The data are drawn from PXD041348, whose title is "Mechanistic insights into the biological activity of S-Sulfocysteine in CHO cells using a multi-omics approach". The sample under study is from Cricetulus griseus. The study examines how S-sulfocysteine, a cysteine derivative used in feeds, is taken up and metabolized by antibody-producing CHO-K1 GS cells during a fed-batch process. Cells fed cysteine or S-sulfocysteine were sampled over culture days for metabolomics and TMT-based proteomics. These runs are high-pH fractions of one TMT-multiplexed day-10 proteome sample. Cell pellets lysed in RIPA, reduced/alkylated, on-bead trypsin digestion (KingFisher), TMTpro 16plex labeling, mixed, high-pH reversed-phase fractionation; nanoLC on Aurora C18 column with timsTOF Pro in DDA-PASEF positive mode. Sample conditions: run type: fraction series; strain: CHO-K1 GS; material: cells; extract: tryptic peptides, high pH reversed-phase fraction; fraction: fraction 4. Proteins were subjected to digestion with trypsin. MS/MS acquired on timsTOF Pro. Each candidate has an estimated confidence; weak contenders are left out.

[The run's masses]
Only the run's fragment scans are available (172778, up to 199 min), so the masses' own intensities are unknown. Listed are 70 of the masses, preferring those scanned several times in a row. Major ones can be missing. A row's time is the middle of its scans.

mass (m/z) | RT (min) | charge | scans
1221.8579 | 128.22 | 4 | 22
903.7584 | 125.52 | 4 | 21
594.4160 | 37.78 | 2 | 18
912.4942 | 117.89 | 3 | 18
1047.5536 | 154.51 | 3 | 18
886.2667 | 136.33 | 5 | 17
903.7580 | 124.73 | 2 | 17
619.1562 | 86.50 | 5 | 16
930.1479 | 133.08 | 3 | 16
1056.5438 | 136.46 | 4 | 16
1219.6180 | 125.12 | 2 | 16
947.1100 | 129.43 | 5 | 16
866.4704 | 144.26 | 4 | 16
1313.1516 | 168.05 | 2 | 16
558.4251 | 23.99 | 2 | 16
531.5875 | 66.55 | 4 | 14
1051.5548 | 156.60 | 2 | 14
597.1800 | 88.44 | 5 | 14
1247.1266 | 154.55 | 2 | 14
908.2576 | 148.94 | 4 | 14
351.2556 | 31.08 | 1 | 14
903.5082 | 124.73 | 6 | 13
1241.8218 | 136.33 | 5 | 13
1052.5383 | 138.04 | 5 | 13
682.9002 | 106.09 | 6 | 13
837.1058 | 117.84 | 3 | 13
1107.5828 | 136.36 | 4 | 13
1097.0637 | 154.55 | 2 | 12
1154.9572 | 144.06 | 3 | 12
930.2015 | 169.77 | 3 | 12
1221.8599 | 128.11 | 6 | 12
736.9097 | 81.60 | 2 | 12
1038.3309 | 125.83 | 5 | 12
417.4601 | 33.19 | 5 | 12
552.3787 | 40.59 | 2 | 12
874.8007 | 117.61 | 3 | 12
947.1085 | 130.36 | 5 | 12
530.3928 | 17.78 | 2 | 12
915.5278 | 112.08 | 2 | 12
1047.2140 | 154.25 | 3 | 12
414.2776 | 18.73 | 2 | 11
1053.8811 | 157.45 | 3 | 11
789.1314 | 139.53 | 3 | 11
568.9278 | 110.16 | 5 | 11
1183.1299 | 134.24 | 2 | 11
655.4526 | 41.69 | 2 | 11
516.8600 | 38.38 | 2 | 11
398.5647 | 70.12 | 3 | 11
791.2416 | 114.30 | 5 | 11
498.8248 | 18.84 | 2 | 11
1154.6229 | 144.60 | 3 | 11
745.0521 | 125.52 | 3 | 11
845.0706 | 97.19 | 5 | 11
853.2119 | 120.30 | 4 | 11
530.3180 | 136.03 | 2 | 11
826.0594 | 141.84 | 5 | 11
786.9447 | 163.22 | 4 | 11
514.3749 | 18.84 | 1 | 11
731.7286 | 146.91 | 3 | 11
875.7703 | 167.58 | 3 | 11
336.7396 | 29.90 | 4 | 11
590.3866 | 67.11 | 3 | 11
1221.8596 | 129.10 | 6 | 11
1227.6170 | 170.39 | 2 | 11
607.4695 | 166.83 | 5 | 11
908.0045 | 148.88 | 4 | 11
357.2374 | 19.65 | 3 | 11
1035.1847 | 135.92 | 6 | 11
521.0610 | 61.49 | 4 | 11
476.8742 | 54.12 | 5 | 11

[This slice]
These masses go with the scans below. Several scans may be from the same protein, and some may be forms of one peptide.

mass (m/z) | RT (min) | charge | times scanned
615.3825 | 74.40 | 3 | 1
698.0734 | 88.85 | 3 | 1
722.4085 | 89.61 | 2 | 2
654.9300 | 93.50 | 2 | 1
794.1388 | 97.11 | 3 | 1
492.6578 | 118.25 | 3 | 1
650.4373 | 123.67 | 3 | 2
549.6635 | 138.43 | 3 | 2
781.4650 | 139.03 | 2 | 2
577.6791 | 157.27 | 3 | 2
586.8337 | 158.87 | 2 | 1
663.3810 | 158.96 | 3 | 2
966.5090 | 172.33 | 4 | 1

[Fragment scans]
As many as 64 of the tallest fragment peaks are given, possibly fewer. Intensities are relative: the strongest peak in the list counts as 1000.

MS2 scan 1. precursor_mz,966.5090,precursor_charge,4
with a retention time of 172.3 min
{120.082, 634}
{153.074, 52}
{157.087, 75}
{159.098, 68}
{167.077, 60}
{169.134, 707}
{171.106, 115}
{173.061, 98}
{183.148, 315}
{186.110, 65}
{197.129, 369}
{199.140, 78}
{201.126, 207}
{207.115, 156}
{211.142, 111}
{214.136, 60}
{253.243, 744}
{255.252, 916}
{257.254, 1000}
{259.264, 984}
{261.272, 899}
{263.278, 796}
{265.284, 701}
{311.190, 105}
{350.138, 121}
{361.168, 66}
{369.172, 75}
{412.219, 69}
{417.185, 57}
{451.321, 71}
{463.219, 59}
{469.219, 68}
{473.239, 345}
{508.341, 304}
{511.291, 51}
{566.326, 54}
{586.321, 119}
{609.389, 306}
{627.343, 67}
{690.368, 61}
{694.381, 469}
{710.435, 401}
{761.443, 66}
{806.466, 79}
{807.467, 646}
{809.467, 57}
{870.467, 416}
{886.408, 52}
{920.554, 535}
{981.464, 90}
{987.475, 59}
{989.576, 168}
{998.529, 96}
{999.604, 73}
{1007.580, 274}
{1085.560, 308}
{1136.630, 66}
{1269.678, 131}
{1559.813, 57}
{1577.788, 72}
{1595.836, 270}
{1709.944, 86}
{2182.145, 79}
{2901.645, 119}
Fragment matches: {"120.082": "imm. F", "412.219": "PLSN internal", "451.321": "y1", "463.219": "LSFD internal", "473.239": "PVFE internal", "508.341": "y2", "511.291": "PLSNV internal", "566.326": "b3", "586.321": "PVFEI internal", "609.389": "y3", "694.381": "b4", "710.435": "y4", "807.467": "b5", "870.467": "y5", "920.554": "b6", "989.576": "b7-H2O", "998.529": "y6", "1007.580": "b7", "1085.560": "y7", "1269.678": "b9", "1595.836": "y12"}
Ranked matches: {"(+304.21)-FGGQLLSFDIGDQPVFEIPLSNVSQC(+57.02)TTGK(+304.21)": "fairly high"}
Protein: FACT complex subunit SSRP1 (Ssrp1, A0A9J7JUE4)

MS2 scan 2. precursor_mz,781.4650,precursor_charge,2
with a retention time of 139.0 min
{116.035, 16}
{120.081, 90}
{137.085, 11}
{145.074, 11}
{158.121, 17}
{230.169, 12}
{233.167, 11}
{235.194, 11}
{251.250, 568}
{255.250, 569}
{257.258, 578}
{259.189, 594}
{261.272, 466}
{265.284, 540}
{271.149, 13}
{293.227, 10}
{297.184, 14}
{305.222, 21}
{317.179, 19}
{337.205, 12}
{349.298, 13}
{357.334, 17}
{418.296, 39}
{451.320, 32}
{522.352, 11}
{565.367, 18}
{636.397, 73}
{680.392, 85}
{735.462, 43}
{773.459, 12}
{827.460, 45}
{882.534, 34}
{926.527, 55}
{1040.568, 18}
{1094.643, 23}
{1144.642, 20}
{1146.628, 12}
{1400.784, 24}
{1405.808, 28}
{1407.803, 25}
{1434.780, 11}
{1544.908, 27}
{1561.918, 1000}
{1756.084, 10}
Fragment matches: {"120.081": "imm. F", "418.296": "b1", "451.320": "y1", "522.352": "y2", "565.367": "b2", "636.397": "y3", "680.392": "b3", "735.462": "y4", "827.460": "b4", "882.534": "y5", "926.527": "b5", "1040.568": "b6", "1144.642": "y7", "1561.918": "precursor"}
Ranked matches: {"(+304.21)-LFDFVNAK(+304.21)": "fairly high"}
Protein: FACT complex subunit SSRP1 (Ssrp1, A0A9J7JUE4)

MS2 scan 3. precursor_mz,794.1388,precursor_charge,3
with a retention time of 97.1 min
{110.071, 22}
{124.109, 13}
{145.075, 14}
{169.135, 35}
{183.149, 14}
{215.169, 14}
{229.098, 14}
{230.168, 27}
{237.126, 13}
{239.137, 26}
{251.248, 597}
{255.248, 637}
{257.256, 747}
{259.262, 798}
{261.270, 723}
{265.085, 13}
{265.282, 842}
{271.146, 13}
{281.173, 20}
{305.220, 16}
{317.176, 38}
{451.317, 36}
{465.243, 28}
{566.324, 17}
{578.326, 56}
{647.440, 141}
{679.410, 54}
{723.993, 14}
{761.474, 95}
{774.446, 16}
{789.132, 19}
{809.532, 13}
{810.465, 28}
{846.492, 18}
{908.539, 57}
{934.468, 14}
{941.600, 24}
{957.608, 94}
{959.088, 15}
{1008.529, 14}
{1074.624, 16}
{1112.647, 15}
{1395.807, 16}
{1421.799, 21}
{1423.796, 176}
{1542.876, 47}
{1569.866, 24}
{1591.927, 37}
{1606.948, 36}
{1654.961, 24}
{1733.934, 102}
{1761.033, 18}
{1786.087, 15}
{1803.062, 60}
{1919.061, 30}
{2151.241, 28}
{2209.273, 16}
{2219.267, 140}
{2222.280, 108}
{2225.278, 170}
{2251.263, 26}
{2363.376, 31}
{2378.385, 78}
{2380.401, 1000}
Fragment matches: {"451.317": "y1", "465.243": "b1", "578.326": "b2", "647.440": "y3", "761.474": "y4", "774.446": "b4", "810.465": "b9^2", "934.468": "b5", "957.608": "y6", "1395.807": "a7", "1423.796": "b7", "1606.948": "y9", "1733.934": "b10", "1803.062": "y11", "2380.401": "precursor"}
Ranked matches: {"(+304.21)-C(+57.02)LPVC(+57.02)GK(+304.21)PVNPVK(+304.21)": "fairly high"}
Protein: Complement C1r subcomponent (C1r, G3GUR1)

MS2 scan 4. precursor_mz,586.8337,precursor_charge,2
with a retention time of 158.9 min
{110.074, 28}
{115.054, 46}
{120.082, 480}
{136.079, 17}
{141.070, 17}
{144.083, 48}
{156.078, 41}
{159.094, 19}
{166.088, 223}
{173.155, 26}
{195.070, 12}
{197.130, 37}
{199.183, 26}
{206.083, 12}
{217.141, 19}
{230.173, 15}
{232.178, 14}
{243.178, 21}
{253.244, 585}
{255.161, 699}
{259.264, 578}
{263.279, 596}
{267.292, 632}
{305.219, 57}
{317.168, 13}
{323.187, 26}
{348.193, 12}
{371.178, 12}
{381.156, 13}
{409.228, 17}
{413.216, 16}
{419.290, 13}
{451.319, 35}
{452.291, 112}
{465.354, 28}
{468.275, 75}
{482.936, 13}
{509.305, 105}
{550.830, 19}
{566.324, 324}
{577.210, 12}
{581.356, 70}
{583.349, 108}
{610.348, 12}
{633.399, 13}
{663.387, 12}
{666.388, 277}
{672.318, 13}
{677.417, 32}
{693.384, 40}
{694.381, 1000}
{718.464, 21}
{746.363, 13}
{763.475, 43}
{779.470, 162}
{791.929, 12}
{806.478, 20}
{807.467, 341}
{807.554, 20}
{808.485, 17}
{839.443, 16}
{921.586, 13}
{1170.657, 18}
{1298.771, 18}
Compared with scan 1, this peptide measures about 2690.35 Da lighter. Recurring here: that scan's b3, b4 and b5.
Fragment matches: {"120.082": "imm. F", "166.088": "y1", "348.193": "y3-H2O", "452.291": "b1", "509.305": "b2", "566.324": "b3", "666.388": "a4", "694.381": "b4", "779.470": "a5", "807.467": "b5"}
Ranked matches: {"(+304.21)-FGGQLLSF": "fairly high"}
Protein: FACT complex subunit SSRP1 (Ssrp1, A0A9J7JUE4)

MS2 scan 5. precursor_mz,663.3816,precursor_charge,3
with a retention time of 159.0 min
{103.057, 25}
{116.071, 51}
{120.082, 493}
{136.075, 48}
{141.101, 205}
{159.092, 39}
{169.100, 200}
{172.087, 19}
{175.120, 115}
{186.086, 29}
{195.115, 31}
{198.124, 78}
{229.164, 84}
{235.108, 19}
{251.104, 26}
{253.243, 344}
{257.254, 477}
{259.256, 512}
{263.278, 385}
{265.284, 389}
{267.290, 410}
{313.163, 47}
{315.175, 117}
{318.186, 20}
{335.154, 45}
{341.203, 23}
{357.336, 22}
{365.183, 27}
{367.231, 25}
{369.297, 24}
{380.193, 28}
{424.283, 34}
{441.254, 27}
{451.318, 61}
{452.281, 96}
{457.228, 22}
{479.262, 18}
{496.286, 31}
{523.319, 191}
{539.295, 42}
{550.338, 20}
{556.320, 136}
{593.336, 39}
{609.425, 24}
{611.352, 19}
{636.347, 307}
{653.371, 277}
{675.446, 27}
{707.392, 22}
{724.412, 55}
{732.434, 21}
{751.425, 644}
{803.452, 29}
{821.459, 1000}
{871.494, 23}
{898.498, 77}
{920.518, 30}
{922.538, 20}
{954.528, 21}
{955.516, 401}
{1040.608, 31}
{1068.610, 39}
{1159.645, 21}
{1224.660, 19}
Fragment matches: {"120.082": "imm. F", "175.120": "y1", "186.086": "QG internal", "367.231": "GLVP internal", "380.193": "PPQG internal", "424.283": "a1", "441.254": "y4-H2O", "452.281": "b1", "479.262": "PPQGV internal", "523.319": "b2", "539.295": "y5-NH3", "556.320": "y5", "636.347": "y6-NH3", "653.371": "y6", "707.392": "y7-NH3", "724.412": "y7", "751.425": "b4", "821.459": "y8", "898.498": "b5", "920.518": "y9", "955.516": "b6", "1040.608": "a7", "1068.610": "b7"}
Ranked matches: {"(+304.21)-FALDFGLVPAPPQGVR": "high"}
Protein: trans-L-3-hydroxyproline dehydratase (H671_5g13685, A0A061I6S2)

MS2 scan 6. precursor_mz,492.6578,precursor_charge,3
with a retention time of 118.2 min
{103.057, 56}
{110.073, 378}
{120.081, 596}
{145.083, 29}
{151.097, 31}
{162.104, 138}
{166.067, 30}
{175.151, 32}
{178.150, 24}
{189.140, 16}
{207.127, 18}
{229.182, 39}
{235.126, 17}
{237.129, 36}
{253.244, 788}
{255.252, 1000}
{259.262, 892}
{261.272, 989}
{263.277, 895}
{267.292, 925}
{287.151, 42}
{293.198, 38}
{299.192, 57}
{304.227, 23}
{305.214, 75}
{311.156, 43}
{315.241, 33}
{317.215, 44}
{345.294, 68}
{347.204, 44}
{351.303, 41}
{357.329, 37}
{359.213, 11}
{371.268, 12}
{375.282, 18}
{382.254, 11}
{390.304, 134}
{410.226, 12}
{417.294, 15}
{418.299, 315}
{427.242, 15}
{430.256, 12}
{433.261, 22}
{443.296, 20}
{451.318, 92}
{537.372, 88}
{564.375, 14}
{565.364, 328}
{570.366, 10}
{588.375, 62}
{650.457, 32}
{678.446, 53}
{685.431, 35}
Fragment matches: {"110.073": "imm. H", "120.081": "imm. F", "305.214": "whole tag", "390.304": "a1", "418.299": "b1", "451.318": "y1", "537.372": "a2", "565.364": "b2", "570.366": "y2-H2O", "588.375": "y2", "650.457": "a3", "678.446": "b3", "685.431": "y3"}
Ranked matches: {"(+304.21)-LFLLPHK(+304.21)": "low"}
Protein: FACT complex subunit SSRP1 (Ssrp1, A0A9J7JUE4), if the peptide is right

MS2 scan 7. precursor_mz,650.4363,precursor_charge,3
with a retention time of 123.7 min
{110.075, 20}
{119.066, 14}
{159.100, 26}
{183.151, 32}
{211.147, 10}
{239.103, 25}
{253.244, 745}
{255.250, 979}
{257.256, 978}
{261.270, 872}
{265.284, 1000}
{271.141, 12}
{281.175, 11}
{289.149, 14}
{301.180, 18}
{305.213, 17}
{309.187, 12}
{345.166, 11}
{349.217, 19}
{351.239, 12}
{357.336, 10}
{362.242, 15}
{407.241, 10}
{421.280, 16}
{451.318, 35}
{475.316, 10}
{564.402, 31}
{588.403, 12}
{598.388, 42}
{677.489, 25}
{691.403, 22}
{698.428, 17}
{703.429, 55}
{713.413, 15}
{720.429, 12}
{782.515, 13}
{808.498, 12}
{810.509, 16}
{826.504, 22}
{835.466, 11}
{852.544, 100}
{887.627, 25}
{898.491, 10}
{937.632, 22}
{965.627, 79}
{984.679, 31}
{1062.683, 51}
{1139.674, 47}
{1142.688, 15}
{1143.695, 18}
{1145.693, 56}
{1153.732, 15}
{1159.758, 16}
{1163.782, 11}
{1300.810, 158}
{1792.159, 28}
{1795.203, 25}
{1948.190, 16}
Fragment matches: {"305.213": "whole tag", "451.318": "y1", "564.402": "y2", "598.388": "y8-NH3^2", "677.489": "y3", "852.544": "b2", "887.627": "y5", "937.632": "a3", "965.627": "b3", "984.679": "y6", "1062.683": "b4"}
Ranked matches: {"(+304.21)-K(+304.21)DLPPLLLK(+304.21)": "fairly high"}
Protein: RNA cytidine acetyltransferase (Nat10, G3GYY4)

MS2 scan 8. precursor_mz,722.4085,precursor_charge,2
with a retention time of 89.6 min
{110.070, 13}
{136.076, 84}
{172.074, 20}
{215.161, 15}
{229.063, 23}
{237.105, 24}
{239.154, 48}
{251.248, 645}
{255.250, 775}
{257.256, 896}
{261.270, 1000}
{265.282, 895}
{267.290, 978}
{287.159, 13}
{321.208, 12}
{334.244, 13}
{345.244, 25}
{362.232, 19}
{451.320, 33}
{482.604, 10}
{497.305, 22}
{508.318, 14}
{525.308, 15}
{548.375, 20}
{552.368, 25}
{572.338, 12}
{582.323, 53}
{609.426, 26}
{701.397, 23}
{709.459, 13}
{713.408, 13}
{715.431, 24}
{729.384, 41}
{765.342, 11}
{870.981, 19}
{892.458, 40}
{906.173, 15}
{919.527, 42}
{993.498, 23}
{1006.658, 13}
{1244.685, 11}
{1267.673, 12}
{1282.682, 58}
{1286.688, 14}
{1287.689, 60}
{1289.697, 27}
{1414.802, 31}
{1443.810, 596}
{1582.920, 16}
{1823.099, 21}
Fragment matches: {"136.076": "imm. Y", "334.244": "a1", "362.232": "b1", "451.320": "y1", "497.305": "a2", "525.308": "b2", "552.368": "y2", "582.323": "b3", "701.397": "a4", "713.408": "precursor-H2O^2", "715.431": "y3", "729.384": "b4", "892.458": "b5", "919.527": "y5", "993.498": "b6", "1443.810": "precursor"}
Ranked matches: {"(+304.21)-GYGFYTK(+304.21)": "fairly high"}
Protein: Complement C1r subcomponent (C1r, G3GUR1)

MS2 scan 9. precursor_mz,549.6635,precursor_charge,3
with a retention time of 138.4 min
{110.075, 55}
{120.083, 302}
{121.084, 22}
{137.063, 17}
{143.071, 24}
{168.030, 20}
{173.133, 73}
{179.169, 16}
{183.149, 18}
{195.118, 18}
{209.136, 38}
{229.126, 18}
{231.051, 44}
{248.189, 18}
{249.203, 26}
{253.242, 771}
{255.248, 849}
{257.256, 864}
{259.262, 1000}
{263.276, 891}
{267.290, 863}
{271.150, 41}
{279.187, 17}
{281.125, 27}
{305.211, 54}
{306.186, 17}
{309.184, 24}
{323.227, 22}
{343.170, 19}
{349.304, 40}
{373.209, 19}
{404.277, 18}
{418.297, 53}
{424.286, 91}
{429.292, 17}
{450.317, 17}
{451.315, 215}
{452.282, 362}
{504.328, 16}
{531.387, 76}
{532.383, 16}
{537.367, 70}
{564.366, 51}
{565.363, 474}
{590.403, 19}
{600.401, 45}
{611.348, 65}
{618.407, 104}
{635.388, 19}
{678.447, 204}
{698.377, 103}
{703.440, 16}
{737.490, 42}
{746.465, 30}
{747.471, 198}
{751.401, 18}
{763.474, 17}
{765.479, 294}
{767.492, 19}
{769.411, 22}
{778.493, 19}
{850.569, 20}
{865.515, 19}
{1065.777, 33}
Fragment matches: {"305.211": "whole tag", "424.286": "a1", "451.315": "y1", "452.282": "b1", "537.367": "a2", "565.363": "b2", "611.348": "y2", "678.447": "b3", "698.377": "y3", "747.471": "b4-H2O", "751.401": "y4-H2O", "765.479": "b4", "769.411": "y4"}
Ranked matches: {"(+304.21)-FILSLASC(+57.02)K(+304.21)": "high"}
Protein: RNA cytidine acetyltransferase (Nat10, G3GYY4)

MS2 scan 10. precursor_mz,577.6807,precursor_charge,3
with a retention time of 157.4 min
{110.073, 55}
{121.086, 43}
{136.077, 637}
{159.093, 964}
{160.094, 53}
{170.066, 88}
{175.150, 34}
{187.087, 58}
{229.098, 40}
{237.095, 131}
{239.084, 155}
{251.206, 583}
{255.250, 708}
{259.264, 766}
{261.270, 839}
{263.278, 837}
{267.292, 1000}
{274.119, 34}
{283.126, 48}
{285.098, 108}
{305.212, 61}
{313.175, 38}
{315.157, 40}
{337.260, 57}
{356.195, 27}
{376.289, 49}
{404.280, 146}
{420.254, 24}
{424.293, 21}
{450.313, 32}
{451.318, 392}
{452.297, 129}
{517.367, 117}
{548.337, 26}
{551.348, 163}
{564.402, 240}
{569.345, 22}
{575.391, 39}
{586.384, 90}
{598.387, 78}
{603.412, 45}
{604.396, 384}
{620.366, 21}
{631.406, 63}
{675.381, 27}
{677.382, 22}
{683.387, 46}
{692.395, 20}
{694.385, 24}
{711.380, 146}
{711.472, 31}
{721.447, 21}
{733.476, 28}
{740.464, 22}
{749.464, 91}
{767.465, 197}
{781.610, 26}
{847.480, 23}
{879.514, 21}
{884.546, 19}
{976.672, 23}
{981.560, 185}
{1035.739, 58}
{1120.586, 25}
Fragment matches: {"136.077": "imm. Y", "159.093": "imm. W", "305.212": "whole tag", "376.289": "a1", "404.280": "b1", "451.318": "y1", "517.367": "b2", "564.402": "y2", "586.384": "b3-H2O", "604.396": "b3", "749.464": "b4-H2O", "767.465": "b4", "981.560": "b6"}
Ranked matches: {"(+304.21)-VLSYVDWIK(+304.21)": "high"}
Protein: a variant or close relative of Complement C1r subcomponent (C1r, G3GUR1)

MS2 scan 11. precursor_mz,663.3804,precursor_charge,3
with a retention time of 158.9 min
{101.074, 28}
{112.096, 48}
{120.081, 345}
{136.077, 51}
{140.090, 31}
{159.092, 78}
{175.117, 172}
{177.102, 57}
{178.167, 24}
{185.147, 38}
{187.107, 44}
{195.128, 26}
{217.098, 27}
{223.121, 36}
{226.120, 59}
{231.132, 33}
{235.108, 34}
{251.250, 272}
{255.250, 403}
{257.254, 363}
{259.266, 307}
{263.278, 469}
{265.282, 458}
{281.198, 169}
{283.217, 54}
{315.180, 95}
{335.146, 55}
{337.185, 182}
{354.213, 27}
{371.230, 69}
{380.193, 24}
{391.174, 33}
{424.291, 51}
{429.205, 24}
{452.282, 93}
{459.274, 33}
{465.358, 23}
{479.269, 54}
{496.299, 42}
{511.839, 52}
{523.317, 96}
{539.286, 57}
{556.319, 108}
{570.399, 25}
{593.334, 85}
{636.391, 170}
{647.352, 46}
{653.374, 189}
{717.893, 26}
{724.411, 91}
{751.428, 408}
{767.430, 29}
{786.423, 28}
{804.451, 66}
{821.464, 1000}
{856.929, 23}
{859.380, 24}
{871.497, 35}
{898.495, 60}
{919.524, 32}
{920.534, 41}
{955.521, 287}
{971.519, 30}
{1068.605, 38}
Same precursor as scan 5 and at about the same time. Recurring here: scan 5's b6, b7, y1, y5, y6, y7, y8 and y9.
Fragment matches: {"120.081": "imm. F", "175.117": "y1", "226.120": "PQ internal", "380.193": "PPQG internal", "424.291": "a1", "452.282": "b1", "459.274": "y4", "523.317": "b2", "539.286": "y5-NH3", "556.319": "y5", "653.374": "y6", "724.411": "y7", "751.428": "b4", "821.464": "y8", "898.495": "b5", "920.534": "y9", "955.521": "b6", "1068.605": "b7"}
Ranked matches: {"(+304.21)-FALDFGLVPAPPQGVR": "high"}
Protein: trans-L-3-hydroxyproline dehydratase (H671_5g13685, A0A061I6S2)

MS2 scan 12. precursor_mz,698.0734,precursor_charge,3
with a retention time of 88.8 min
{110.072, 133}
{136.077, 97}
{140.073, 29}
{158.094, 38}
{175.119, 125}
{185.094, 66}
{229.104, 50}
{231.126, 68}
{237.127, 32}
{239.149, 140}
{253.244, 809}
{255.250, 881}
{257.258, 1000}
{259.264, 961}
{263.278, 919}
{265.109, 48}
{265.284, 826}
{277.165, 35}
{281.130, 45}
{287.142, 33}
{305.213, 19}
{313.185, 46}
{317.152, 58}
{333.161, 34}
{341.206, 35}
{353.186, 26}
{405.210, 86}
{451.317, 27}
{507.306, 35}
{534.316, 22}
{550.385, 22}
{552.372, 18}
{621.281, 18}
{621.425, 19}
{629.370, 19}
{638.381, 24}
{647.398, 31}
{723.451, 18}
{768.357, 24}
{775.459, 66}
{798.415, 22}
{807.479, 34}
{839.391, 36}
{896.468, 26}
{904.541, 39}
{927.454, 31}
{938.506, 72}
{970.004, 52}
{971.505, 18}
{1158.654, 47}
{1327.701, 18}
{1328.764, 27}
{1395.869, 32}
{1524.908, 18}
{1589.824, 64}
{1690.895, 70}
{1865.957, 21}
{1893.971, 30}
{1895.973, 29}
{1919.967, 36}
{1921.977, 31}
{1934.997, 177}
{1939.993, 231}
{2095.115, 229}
Fragment matches: {"110.072": "imm. H", "136.077": "imm. Y", "305.213": "whole tag", "451.317": "y1", "534.316": "b2", "550.385": "y2", "621.425": "y3", "647.398": "b3", "775.459": "b4", "807.479": "y5", "904.541": "y6", "938.506": "b5"}
Ranked matches: {"(+304.21)-QTIQYIHPADAVK(+304.21)": "fairly high"}
Protein: RNA cytidine acetyltransferase (Nat10, G3GYY4)

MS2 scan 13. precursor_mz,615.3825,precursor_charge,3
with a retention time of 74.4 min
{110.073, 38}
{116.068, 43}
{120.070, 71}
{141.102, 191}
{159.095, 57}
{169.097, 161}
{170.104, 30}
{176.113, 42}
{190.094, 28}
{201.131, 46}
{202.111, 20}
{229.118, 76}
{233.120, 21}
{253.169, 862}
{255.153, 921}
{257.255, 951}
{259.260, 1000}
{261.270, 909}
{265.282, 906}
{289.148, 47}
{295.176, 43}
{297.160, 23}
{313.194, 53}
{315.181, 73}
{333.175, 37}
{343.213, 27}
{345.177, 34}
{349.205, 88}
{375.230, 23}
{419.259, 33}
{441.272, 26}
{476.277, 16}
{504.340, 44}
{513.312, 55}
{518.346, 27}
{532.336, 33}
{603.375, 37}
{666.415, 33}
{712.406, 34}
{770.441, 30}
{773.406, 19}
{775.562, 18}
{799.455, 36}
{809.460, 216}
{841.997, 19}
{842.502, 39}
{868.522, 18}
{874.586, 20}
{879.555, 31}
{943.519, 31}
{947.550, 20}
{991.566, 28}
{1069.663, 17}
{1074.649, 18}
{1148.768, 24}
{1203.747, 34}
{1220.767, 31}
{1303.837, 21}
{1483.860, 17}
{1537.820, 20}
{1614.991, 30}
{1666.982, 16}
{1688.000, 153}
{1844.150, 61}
Fragment matches: {"419.259": "b1", "504.340": "a2", "513.312": "y5", "518.346": "b4^2", "532.336": "b2", "603.375": "b3", "666.415": "b7^2", "712.406": "y7", "809.460": "y8"}
Ranked matches: {"(+304.21)-NIAK(+304.21)PAQPALGR": "fairly high"}
Protein: RNA cytidine acetyltransferase (Nat10, G3GYY4)

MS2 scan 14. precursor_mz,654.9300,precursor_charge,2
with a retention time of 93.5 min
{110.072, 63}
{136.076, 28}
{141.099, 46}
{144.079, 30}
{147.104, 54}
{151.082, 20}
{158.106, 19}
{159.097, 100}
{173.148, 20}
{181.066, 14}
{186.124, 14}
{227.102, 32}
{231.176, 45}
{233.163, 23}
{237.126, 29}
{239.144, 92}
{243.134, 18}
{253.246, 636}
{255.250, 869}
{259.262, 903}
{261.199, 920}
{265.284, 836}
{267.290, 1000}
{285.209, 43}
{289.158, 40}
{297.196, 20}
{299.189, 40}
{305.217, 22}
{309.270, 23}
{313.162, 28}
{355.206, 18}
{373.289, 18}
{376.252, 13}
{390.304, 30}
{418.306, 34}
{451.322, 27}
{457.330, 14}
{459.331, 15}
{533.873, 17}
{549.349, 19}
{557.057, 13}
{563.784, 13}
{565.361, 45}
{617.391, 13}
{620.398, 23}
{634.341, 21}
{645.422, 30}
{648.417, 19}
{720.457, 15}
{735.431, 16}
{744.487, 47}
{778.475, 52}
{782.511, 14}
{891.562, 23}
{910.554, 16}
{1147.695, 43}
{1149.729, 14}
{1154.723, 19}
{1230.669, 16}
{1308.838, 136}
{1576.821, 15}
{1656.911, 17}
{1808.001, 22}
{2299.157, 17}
Fragment matches: {"305.217": "whole tag", "390.304": "a1", "418.306": "b1", "451.322": "y1", "565.361": "y3", "645.422": "b3", "744.487": "b4", "778.475": "y5", "891.562": "y6"}
Ranked matches: {"(+304.21)-IINVGGK(+304.21)": "medium"}
Protein: Ras-related protein Rab-4 (Rab4a, A0A9J7GY90), if the peptide is right

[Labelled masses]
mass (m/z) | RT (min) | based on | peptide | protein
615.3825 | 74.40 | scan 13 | (+304.21)-NIAK(+304.21)PAQPALGR | Nat10
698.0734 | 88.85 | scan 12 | (+304.21)-QTIQYIHPADAVK(+304.21) | Nat10
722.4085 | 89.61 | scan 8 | (+304.21)-GYGFYTK(+304.21) | C1r
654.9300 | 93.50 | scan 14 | (+304.21)-IINVGGK(+304.21) (uncertain) | Rab4a, if the peptide is right
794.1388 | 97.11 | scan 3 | (+304.21)-C(+57.02)LPVC(+57.02)GK(+304.21)PVNPVK(+304.21) | C1r
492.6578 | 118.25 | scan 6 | (+304.21)-LFLLPHK(+304.21) (uncertain) | Ssrp1, if the peptide is right
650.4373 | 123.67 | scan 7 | (+304.21)-K(+304.21)DLPPLLLK(+304.21) | Nat10
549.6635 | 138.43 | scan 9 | (+304.21)-FILSLASC(+57.02)K(+304.21) | Nat10
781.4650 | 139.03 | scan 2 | (+304.21)-LFDFVNAK(+304.21) | Ssrp1
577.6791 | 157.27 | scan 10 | (+304.21)-VLSYVDWIK(+304.21) | a variant or close relative of C1r
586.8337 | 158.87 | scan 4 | (+304.21)-FGGQLLSF | Ssrp1
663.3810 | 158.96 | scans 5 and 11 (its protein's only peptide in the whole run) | (+304.21)-FALDFGLVPAPPQGVR | trans-L-3-hydroxyproline dehydratase (A0A061I6S2) (rests on one peptide)
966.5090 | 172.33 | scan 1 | (+304.21)-FGGQLLSFDIGDQPVFEIPLSNVSQC(+57.02)TTGK(+304.21) | Ssrp1

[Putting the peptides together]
- Scans 1, 2 and 4: 3 peptides of FACT complex subunit SSRP1 (Ssrp1, A0A9J7JUE4). These scans cover residues 114-143 and 414-421 of its 709 residues. Scan 6 may belong here too.
- Scans 3, 8 and 10: 3 peptides of Complement C1r subcomponent (C1r, G3GUR1) or of its close relatives.
- Scans 7, 9, 12 and 13: 4 peptides of RNA cytidine acetyltransferase (Nat10, G3GYY4). These scans cover residues 187-195, 366-378, 689-697 and 799-810 of its 1025 residues.